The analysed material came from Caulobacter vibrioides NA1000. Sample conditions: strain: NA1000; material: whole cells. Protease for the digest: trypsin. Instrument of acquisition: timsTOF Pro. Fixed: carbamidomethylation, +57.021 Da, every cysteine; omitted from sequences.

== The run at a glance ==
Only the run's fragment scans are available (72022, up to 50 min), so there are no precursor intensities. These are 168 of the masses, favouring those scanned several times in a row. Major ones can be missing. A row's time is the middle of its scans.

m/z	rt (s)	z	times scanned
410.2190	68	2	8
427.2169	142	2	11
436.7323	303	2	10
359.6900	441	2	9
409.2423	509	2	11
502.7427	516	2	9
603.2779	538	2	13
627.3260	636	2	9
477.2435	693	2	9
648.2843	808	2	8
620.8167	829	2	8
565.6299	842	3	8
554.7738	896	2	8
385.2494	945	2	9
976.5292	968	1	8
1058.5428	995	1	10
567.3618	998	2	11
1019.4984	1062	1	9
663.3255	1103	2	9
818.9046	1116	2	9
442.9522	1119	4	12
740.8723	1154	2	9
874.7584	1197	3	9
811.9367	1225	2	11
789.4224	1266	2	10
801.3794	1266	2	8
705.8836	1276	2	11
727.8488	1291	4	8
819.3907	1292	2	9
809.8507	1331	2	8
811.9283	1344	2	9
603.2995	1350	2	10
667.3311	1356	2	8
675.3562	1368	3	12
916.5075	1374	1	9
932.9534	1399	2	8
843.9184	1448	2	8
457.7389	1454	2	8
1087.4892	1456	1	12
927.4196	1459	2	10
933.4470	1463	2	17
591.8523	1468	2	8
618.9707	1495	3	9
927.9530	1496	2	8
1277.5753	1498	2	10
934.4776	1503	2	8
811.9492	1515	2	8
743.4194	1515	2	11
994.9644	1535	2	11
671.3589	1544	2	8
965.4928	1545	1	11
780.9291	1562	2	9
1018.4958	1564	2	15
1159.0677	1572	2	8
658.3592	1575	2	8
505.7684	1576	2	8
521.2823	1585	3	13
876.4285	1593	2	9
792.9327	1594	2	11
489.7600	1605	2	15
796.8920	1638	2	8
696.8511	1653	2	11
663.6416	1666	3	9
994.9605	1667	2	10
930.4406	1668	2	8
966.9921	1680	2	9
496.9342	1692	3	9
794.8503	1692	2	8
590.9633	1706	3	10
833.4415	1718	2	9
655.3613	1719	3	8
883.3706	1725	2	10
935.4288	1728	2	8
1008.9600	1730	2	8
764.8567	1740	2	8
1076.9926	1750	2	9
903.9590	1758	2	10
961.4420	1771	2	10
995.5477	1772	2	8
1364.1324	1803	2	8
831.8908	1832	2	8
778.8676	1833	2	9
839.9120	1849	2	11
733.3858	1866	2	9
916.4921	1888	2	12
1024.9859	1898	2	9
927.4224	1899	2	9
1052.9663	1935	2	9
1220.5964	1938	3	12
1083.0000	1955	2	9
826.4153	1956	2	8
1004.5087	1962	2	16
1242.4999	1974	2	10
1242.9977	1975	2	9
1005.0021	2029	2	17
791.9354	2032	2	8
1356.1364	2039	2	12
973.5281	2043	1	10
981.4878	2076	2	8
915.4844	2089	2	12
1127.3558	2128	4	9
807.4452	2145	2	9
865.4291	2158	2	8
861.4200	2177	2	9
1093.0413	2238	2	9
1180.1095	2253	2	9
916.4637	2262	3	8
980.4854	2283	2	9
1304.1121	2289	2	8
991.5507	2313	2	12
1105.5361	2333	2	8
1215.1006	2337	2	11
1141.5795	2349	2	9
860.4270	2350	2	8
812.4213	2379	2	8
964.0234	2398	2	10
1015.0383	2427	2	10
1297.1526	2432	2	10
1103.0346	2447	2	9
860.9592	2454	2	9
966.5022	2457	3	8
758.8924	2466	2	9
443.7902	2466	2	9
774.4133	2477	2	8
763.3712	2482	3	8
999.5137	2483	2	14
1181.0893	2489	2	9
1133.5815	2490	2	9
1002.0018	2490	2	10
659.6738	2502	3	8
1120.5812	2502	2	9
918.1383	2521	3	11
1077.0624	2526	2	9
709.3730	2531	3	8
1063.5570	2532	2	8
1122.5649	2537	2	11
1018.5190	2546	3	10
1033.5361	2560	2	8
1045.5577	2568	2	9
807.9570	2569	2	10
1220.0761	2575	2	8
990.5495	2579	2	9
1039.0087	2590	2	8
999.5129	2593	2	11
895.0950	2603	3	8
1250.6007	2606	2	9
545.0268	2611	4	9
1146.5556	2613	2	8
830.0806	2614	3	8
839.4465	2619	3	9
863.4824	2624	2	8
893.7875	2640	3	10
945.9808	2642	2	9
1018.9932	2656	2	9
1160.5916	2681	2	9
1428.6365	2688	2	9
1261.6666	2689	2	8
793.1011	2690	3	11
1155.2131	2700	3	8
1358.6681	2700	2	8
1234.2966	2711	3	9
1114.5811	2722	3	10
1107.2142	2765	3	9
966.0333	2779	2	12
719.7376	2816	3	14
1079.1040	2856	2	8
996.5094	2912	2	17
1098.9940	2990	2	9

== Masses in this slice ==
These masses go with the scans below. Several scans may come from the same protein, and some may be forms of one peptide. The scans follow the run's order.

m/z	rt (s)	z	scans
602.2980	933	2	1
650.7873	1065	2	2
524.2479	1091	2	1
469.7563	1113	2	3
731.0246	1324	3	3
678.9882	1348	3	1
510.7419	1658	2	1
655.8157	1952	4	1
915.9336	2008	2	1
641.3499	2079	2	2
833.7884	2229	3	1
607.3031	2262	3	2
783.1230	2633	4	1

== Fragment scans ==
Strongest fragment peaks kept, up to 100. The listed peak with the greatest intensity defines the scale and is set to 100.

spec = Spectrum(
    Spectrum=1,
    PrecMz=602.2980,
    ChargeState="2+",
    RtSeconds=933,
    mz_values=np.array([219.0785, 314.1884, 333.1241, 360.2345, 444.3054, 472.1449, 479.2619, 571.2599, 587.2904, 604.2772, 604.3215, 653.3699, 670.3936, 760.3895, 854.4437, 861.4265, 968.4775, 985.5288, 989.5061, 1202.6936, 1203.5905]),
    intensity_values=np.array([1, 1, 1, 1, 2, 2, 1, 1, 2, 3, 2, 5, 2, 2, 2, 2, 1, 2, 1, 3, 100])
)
Best candidate: SMNSNPELRR - 0.90
From: Uncharacterized protein (CCNA_00111, A0A0H3C3T1)
Peak assignments:
mz,ion
219.0785,b2
314.1884,y2-NH3
333.1241,b3
444.3054,y3
653.3699,y5-NH3
670.3936,y5
854.4437,y7-NH3
968.4775,y8-NH3
985.5288,y8
1203.5905,prec

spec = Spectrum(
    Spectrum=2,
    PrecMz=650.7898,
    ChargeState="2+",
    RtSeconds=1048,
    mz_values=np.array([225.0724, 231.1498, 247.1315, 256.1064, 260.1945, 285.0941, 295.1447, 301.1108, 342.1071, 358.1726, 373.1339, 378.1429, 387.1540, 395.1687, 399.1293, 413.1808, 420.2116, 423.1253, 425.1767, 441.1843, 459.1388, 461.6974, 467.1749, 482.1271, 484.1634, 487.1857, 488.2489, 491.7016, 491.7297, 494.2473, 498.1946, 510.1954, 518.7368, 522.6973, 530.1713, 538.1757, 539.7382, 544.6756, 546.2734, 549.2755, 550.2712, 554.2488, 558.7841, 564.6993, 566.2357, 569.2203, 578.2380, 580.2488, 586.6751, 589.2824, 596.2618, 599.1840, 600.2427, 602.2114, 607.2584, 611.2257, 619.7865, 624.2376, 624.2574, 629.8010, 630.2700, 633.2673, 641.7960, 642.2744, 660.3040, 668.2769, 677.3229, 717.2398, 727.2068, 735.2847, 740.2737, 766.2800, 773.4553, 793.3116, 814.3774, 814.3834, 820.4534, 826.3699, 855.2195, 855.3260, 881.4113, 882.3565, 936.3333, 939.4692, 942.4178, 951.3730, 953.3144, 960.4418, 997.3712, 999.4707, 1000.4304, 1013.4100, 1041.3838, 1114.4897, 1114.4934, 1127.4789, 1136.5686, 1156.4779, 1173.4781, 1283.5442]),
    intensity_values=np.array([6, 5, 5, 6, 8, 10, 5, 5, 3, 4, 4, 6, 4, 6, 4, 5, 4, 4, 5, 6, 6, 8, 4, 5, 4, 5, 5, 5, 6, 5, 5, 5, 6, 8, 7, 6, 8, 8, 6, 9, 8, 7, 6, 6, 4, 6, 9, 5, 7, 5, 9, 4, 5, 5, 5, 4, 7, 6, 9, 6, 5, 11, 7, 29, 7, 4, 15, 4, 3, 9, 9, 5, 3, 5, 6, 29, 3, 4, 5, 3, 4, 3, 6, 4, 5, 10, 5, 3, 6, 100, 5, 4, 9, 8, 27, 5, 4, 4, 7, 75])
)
Best candidate: WDGGAHQECIK - 0.99
From: Uncharacterized protein (CCNA_00111, A0A0H3C3T1)
Peak assignments:
mz,ion
260.1945,y2
395.1687,internal HQE
441.1843,b8^2+
487.1857,b5
491.7297,y9-NH3^2+
549.2755,y4
569.2203,b10-NH3^2+
624.2574,b6
641.7960,prec-H2O^2+
642.2744,prec-NH3^2+
660.3040,y5-NH3
677.3229,y5
735.2847,b7-NH3
814.3834,y6
999.4707,y9
1041.3838,b9
1114.4934,y10

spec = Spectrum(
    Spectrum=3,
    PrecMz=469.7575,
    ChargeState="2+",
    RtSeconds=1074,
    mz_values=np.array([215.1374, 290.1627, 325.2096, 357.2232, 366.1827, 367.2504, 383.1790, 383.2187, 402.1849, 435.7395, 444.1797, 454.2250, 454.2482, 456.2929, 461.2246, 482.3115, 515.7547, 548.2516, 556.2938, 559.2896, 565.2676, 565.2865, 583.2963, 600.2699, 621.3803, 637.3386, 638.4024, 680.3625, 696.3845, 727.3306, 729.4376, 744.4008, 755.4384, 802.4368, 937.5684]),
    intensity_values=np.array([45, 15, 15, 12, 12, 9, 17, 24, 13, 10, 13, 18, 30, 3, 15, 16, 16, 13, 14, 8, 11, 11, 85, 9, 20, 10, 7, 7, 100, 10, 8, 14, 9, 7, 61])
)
Best candidate: ELLEAHAR - 0.99
From: Pentapeptide repeat protein (CCNA_00355, A0A0H3C6L8)
Peak assignments:
mz,ion
215.1374,a2
366.1827,y3-NH3
383.2187,y3
454.2482,y4
556.2938,b5
565.2865,y5-H2O
583.2963,y5
696.3845,y6

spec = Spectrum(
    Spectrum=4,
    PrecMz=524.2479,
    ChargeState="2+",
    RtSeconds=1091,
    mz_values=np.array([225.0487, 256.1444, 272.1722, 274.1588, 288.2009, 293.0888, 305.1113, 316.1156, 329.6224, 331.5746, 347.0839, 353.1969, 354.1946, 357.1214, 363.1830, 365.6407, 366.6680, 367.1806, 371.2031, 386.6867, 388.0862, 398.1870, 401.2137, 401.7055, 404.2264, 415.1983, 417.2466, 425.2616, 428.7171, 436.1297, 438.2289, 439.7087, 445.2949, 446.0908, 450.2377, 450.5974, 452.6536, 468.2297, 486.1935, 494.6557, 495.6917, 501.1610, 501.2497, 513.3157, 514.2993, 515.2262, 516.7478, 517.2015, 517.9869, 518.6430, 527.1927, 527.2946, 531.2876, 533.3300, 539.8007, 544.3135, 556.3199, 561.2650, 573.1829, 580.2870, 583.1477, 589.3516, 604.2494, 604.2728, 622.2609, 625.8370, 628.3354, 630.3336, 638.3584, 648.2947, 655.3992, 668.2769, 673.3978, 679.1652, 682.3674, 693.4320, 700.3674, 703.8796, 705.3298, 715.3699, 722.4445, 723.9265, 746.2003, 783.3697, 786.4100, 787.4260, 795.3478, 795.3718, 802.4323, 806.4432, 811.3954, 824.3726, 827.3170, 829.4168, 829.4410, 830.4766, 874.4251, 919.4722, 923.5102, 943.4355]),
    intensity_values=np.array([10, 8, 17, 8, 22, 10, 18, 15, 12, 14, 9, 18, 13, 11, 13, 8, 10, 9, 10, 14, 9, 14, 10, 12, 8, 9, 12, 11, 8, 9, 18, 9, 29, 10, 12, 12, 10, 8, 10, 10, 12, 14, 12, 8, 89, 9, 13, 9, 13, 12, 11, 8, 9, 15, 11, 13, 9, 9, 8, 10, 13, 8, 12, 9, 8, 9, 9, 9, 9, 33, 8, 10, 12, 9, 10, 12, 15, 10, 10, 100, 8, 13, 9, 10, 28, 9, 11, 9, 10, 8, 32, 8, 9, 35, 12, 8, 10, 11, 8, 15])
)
Relative to scan 1, this peptide measures about 156.10 Da lighter. Moved by the same mass: that scan's y3 to 288.2009 (y2 here), y5 to 514.2993 (y4 here), y8 to 829.4168 (y7 here).
Best candidate: SMNSNPELR - 0.99
From: Uncharacterized protein (CCNA_00111, A0A0H3C3T1)
Peak assignments:
mz,ion
288.2009,y2
417.2466,y3
514.2993,y4
628.3354,y5
715.3699,y6
811.3954,y7-H2O
829.4168,y7
943.4355,y8-NH3

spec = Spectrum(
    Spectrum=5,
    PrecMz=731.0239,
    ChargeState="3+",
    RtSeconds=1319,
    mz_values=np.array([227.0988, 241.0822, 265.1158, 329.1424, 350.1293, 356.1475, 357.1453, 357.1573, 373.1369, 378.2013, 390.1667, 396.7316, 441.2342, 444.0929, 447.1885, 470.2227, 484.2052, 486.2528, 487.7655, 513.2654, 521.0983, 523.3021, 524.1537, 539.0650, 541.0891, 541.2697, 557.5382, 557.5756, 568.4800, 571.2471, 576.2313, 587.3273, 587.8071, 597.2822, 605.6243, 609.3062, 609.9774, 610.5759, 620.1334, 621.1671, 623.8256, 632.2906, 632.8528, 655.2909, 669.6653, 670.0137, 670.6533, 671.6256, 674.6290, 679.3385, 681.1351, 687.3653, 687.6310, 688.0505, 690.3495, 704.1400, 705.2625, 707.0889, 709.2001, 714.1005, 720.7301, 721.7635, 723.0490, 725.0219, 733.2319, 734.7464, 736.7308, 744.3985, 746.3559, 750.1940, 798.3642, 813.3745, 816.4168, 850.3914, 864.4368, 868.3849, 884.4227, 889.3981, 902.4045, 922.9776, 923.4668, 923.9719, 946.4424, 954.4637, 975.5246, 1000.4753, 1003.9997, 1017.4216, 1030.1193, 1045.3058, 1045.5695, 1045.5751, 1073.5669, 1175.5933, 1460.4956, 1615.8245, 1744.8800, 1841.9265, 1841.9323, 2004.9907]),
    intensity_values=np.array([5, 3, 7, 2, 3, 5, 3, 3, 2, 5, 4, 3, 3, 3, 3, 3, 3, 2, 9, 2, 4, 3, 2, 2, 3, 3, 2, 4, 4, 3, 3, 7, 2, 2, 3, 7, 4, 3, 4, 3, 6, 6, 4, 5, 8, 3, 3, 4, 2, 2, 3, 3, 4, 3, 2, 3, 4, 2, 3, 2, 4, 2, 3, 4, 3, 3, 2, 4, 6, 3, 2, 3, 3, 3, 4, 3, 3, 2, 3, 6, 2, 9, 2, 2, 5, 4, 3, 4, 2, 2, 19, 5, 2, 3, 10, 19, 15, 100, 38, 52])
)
Best candidate: GEYPEEIQAEAPSHHVNKR - 0.99
From: Uncharacterized protein (CCNA_00111, A0A0H3C3T1)
Peak assignments:
mz,ion
350.1293,b3
356.1475,internal PEE
390.1667,internal EYP
447.1885,b4
487.7655,y8^2+
576.2313,b5
587.8071,y10^2+
687.3653,y12^2+
705.2625,b6
725.0219,prec-H2O^3+
864.4368,y15-NH3^2+
1000.4753,b18-NH3^2+
1045.5695,y9
1615.8245,y14
1744.8800,y15
1841.9265,y16
2004.9907,y17

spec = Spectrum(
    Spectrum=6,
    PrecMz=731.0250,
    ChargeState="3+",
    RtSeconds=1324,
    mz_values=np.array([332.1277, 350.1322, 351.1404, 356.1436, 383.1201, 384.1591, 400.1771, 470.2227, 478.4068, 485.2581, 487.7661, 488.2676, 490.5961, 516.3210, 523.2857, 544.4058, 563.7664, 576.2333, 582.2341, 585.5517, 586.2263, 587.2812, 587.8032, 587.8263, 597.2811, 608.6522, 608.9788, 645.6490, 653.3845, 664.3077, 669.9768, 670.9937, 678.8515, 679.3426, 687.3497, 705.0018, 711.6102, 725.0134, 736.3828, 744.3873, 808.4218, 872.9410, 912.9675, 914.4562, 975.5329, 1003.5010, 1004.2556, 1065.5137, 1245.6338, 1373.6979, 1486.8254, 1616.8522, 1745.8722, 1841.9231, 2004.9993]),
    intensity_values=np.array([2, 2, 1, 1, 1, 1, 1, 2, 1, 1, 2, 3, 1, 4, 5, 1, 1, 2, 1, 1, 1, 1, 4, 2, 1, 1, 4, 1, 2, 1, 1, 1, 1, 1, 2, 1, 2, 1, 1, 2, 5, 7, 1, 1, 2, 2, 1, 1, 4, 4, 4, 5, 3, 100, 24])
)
The same precursor as scan 5 and at about the same time. Recurring here: scan 5's b3, b5, y8^2+, y10^2+, y12^2+, y16 and y17.
Best candidate: GEYPEEIQAEAPSHHVNKR - 0.99
From: Uncharacterized protein (CCNA_00111, A0A0H3C3T1)
Peak assignments:
mz,ion
332.1277,b3-H2O
350.1322,b3
356.1436,internal PEE
487.7661,y8^2+
516.3210,y4
523.2857,y9^2+
576.2333,b5
587.8032,y10^2+
653.3845,y5
678.8515,y12-NH3^2+
687.3497,y12^2+
725.0134,prec-H2O^3+
808.4218,y14^2+
872.9410,y15^2+
912.9675,y16-NH3^2+
1245.6338,y11
1373.6979,y12
1841.9231,y16
2004.9993,y17

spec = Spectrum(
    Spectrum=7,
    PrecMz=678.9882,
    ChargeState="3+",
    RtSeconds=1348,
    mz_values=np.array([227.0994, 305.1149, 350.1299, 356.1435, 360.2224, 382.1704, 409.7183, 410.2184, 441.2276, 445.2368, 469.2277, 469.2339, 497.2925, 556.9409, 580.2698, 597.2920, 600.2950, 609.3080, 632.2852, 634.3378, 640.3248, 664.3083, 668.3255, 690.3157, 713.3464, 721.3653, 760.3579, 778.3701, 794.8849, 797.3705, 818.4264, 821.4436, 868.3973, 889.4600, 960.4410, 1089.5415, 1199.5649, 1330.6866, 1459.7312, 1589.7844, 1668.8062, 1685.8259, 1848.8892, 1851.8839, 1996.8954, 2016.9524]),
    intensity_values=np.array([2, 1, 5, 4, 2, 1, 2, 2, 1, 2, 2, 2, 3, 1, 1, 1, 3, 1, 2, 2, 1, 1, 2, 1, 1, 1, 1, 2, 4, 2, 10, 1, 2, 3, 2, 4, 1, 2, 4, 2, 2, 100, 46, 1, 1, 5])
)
Compared with scan 5, this peptide measures about 156.11 Da lighter. Shared peaks include that scan's b3. Shifted by that mass, divided by the ion's charge: that scan's y8^2+ to 409.7183 (y7^2+ here), y9 to 889.4600 (y8 here), y12^2+ to 609.3080 (y11^2+ here), y14 to 1459.7312 (y13 here), y16 to 1685.8259 (y15 here).
Best candidate: GEYPEEIQAEAPSHHVNK - 0.99
From: Uncharacterized protein (CCNA_00111, A0A0H3C3T1)
Peak assignments:
mz,ion
350.1299,b3
356.1435,internal PEE
360.2224,y3
409.7183,y7^2+
445.2368,y8^2+
469.2277,internal PEEI
497.2925,y4
597.2920,internal PEEIQ
600.2950,y11-H2O^2+
609.3080,y11^2+
634.3378,y5
668.3255,internal PEEIQA
721.3653,y6
794.8849,y14^2+
818.4264,y7
889.4600,y8
1089.5415,y10
1330.6866,y12
1459.7312,y13
1668.8062,y15-NH3
1685.8259,y15
1848.8892,y16

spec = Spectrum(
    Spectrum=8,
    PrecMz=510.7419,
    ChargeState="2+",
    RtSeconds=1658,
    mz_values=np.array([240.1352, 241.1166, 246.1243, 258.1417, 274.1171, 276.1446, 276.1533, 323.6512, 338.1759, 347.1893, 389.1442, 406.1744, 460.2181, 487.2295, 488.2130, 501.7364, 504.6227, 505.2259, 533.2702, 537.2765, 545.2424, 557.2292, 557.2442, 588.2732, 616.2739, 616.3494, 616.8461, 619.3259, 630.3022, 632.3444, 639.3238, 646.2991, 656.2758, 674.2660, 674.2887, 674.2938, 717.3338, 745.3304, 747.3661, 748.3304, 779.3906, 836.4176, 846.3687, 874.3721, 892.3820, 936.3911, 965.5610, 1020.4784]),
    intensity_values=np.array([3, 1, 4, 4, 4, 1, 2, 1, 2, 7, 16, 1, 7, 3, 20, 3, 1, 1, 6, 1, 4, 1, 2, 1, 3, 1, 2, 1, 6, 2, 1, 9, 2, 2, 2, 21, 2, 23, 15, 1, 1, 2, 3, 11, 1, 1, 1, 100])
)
Best candidate: no reliable match

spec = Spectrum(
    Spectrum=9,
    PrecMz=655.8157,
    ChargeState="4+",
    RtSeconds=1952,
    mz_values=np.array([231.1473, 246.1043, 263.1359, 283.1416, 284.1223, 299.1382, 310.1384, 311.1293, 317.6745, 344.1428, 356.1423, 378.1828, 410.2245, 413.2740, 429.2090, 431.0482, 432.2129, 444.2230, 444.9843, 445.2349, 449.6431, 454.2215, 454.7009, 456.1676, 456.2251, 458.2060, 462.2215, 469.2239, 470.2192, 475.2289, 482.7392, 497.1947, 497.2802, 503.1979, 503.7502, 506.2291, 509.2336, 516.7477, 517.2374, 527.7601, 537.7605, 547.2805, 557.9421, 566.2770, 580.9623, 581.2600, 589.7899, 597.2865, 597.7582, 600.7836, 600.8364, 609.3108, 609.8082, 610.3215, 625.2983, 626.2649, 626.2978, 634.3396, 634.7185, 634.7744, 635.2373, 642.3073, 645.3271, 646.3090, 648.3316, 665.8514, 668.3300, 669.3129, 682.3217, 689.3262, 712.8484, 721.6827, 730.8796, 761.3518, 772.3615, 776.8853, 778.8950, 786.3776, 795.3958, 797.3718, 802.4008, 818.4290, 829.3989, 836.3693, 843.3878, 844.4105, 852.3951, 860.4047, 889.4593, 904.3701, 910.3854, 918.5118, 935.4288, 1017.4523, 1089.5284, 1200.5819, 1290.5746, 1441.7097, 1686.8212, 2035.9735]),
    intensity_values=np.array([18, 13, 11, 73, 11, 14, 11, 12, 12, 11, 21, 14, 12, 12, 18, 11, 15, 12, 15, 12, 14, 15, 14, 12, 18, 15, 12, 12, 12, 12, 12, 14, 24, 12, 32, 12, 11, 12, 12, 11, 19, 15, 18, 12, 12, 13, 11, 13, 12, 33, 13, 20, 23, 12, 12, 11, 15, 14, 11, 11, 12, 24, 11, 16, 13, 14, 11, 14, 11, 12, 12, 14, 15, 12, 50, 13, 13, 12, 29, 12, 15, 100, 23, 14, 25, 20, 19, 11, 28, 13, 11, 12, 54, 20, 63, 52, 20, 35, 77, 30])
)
Compared with scan 7, this peptide measures about 585.29 Da heavier. Shared peaks include scan 7's y4, y5, y7, y8, y8^2+, y10 and y11^2+. Shifted by that mass: scan 7's b3 to 935.4288 (b7 here).
Best candidate: FYFKGEYPEEIQAEAPSHHVNK - 0.99
From: Uncharacterized protein (CCNA_00111, A0A0H3C3T1)
Peak assignments:
mz,ion
283.1416,a2
317.6745,y5^2+
356.1423,internal PEE
445.2349,y8^2+
458.2060,b3
497.2802,y4
516.7477,b8^2+
581.2600,b9^2+
597.2865,internal PEEIQ
600.7836,y11-NH3^2+
609.3108,y11^2+
609.8082,y11^2+ 13C
626.2978,b5-NH3
634.3396,y5
665.8514,y12^2+
721.6827,y19^3+
772.3615,b6
786.3776,y14-NH3^2+
818.4290,y7
889.4593,y8
935.4288,b7
1089.5284,y10
1200.5819,y11-NH3
1290.5746,b10
1441.7097,y13-H2O

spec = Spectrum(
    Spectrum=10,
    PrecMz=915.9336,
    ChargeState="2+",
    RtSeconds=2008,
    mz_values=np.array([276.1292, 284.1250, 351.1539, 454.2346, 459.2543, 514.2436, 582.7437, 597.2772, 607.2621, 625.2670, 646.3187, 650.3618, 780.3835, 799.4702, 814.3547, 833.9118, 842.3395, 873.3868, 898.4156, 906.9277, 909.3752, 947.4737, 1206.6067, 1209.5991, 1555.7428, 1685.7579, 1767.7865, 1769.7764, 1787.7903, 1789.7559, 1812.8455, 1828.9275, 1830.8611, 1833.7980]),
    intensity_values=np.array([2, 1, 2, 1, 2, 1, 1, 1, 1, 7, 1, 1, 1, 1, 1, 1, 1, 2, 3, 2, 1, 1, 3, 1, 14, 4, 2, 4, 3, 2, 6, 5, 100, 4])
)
Best candidate: FQPDHPYPGFHDFVK - 0.60
From: Uncharacterized protein (CCNA_00111, A0A0H3C3T1), if the peptide is right
Peak assignments:
mz,ion
276.1292,b2
597.2772,a5
607.2621,b5-H2O
625.2670,b5
906.9277,prec-H2O^2+
1206.6067,y10
1555.7428,y13
1830.8611,prec

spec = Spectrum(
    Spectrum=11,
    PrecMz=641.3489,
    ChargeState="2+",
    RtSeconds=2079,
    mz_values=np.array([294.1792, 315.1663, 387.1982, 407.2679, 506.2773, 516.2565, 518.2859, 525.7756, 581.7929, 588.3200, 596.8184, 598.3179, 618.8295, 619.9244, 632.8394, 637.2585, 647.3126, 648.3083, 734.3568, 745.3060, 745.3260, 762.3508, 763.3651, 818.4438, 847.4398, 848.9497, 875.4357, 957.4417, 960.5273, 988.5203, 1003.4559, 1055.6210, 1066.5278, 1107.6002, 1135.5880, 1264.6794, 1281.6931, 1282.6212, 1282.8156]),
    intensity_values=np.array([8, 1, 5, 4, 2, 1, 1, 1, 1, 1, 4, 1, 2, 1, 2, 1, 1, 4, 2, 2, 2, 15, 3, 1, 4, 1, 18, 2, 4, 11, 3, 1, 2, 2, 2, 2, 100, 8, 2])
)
Best candidate: RTEFNNLIFK - 0.99
From: Uncharacterized protein (CCNA_00111, A0A0H3C3T1)
Peak assignments:
mz,ion
294.1792,y2
387.1982,b3
407.2679,y3
516.2565,b4-H2O
632.8394,prec-NH3^2+
648.3083,b5
734.3568,a6
745.3260,b6-NH3
762.3508,b6
847.4398,a7
875.4357,b7
960.5273,a8
988.5203,b8
1107.6002,a9
1135.5880,b9
1281.6931,prec

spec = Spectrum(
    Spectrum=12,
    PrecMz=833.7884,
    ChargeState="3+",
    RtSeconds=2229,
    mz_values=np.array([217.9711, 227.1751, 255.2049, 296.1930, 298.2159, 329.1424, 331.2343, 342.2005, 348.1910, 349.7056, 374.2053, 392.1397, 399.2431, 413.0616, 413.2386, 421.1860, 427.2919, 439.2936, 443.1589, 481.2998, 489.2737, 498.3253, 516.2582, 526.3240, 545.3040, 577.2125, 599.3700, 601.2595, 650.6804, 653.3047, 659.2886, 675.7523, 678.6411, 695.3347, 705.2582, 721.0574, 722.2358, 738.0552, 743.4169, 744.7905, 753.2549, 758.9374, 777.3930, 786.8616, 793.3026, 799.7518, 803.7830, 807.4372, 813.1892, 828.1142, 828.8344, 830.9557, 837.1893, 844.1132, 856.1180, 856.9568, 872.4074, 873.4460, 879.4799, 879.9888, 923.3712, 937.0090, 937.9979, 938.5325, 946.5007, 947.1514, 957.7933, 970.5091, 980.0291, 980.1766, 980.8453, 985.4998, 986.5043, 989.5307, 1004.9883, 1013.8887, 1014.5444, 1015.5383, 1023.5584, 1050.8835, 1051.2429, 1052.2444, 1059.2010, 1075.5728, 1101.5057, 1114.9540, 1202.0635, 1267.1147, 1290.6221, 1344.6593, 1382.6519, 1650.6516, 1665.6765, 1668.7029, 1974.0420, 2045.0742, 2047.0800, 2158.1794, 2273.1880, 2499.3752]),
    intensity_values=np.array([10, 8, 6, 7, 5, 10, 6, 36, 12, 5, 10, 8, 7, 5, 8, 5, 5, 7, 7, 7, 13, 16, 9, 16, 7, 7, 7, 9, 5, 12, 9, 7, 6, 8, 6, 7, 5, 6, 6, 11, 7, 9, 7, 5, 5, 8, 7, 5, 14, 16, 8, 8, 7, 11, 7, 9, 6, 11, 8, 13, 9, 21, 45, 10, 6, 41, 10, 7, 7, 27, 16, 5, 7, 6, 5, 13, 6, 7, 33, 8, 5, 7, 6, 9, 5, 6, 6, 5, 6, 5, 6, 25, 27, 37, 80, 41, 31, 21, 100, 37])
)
Best candidate: LLDLATDGQGGPRPLTLTHPDALK - 0.90
From: ADP-heptose LPS heptosyltransferase (CCNA_01930, A0A0H3C9G5)
Peak assignments:
mz,ion
227.1751,b2
331.2343,y3
342.2005,b3
413.2386,internal LDLA
421.1860,internal HPDA
489.2737,y9-H2O^2+
498.3253,a5
526.3240,b5
828.1142,prec-NH3^3+
879.4799,y17^2+
879.9888,y17^2+ 13C
937.0090,y18^2+
970.5091,b19-NH3^2+
1974.0420,y19
2045.0742,y20
2158.1794,y21
2273.1880,y22

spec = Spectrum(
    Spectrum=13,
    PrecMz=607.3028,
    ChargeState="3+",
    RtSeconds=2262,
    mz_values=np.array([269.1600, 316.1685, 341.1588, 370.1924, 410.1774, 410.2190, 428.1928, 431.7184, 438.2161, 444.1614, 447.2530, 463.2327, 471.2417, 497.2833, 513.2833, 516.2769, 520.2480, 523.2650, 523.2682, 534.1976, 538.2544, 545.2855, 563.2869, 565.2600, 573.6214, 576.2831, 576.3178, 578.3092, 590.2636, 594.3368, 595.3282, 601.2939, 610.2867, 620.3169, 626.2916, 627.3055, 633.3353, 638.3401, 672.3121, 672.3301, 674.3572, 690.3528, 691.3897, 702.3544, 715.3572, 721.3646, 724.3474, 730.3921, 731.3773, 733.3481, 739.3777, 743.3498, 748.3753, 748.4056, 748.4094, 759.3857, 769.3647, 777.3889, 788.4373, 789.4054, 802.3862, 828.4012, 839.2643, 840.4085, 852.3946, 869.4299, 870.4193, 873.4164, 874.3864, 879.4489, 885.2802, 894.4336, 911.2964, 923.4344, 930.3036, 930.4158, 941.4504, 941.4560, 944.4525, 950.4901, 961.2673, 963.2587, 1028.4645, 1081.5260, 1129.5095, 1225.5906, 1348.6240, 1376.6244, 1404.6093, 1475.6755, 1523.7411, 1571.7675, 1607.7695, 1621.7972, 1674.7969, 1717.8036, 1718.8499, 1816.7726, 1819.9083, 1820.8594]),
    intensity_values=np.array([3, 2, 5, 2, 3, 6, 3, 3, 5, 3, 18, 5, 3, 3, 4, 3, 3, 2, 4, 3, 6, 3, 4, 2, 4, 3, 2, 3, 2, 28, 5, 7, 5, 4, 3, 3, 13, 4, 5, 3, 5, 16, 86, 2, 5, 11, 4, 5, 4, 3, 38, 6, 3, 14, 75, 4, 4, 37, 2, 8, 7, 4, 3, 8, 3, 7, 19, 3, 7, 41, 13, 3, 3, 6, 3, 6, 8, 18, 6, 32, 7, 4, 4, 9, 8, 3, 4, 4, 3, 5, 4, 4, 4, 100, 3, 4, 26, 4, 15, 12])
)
Best candidate: TPPGWSLMAMGPPNHVK - 0.99
From: Uncharacterized protein (CCNA_00111, A0A0H3C3T1)
Peak assignments:
mz,ion
316.1685,internal LMA
341.1588,internal PGW
428.1928,internal PGWS
431.7184,y8-NH3^2+
438.2161,internal PPGW
497.2833,y4
545.2855,internal PPNHV
573.6214,y16^3+
594.3368,y5
601.2939,prec-H2O^3+
626.2916,b6
674.3572,y6-NH3
691.3897,y6
721.3646,b7-H2O
731.3773,y7-NH3
739.3777,b7
748.4094,y7
828.4012,b16-H2O^2+
870.4193,b8
879.4489,y8
941.4560,b9
950.4901,y9
1081.5260,y10
1129.5095,b11
1621.7972,y15
1718.8499,y16
1819.9083,prec

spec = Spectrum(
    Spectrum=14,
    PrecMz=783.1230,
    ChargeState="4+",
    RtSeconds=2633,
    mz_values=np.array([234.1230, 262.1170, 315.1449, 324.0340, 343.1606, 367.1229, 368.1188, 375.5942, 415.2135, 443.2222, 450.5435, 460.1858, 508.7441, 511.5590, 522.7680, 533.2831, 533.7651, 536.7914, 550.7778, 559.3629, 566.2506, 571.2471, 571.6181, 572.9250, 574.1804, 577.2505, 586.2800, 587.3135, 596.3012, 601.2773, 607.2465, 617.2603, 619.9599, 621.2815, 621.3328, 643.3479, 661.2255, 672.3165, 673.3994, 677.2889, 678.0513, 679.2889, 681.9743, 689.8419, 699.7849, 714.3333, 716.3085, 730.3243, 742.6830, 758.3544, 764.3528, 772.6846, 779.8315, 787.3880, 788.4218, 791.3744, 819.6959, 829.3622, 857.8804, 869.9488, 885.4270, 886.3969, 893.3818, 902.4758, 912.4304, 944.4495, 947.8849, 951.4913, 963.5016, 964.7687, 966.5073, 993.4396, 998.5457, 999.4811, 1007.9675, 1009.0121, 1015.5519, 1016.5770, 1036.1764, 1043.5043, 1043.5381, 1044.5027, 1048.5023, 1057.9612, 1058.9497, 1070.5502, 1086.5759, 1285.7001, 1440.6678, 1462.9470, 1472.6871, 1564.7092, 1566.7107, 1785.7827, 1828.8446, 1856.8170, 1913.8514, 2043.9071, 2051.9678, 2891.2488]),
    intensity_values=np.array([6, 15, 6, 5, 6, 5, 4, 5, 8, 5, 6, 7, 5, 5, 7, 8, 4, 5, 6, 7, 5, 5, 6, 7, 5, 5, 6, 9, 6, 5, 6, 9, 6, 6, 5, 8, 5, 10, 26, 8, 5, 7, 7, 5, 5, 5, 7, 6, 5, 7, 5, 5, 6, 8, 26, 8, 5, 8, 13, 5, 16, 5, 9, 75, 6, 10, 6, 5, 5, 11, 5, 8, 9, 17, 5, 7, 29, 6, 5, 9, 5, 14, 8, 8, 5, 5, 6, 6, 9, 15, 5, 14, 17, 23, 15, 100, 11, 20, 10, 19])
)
Best candidate: unknown
Several fragments fit a peptide of similar m/z: YEDHDAYGAHTLGQVGAAWALNDNATVLR, charge 4, m/z 782.87; its peaks: y6 673.3994, y7 788.4218, y9 1015.5519, b17 1785.7827, b18 1856.8170

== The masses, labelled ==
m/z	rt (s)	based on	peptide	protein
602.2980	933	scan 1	SMNSNPELRR	Uncharacterized protein (A0A0H3C3T1)
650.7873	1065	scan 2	WDGGAHQECIK	Uncharacterized protein (A0A0H3C3T1)
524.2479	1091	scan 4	SMNSNPELR	Uncharacterized protein (A0A0H3C3T1)
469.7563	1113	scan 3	ELLEAHAR	Pentapeptide repeat protein (A0A0H3C6L8)
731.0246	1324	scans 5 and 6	GEYPEEIQAEAPSHHVNKR	Uncharacterized protein (A0A0H3C3T1)
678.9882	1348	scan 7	GEYPEEIQAEAPSHHVNK	Uncharacterized protein (A0A0H3C3T1)
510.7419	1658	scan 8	unassigned	-
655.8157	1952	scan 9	FYFKGEYPEEIQAEAPSHHVNK	Uncharacterized protein (A0A0H3C3T1)
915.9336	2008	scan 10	FQPDHPYPGFHDFVK (uncertain)	Uncharacterized protein (A0A0H3C3T1), if the peptide is right
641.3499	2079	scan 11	RTEFNNLIFK	Uncharacterized protein (A0A0H3C3T1)
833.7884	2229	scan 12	LLDLATDGQGGPRPLTLTHPDALK	ADP-heptose LPS heptosyltransferase (A0A0H3C9G5)
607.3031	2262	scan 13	TPPGWSLMAMGPPNHVK	Uncharacterized protein (A0A0H3C3T1)
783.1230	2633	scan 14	unassigned	-

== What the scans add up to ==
- Scans 1, 2, 4, 5, 6, 7, 9, 11 and 13: 8 peptides of Uncharacterized protein (CCNA_00111, A0A0H3C3T1). These scans cover residues 59-69, 102-118, 177-186, 195-204 and 217-239 of its 248 residues. Scan 10 may belong here too.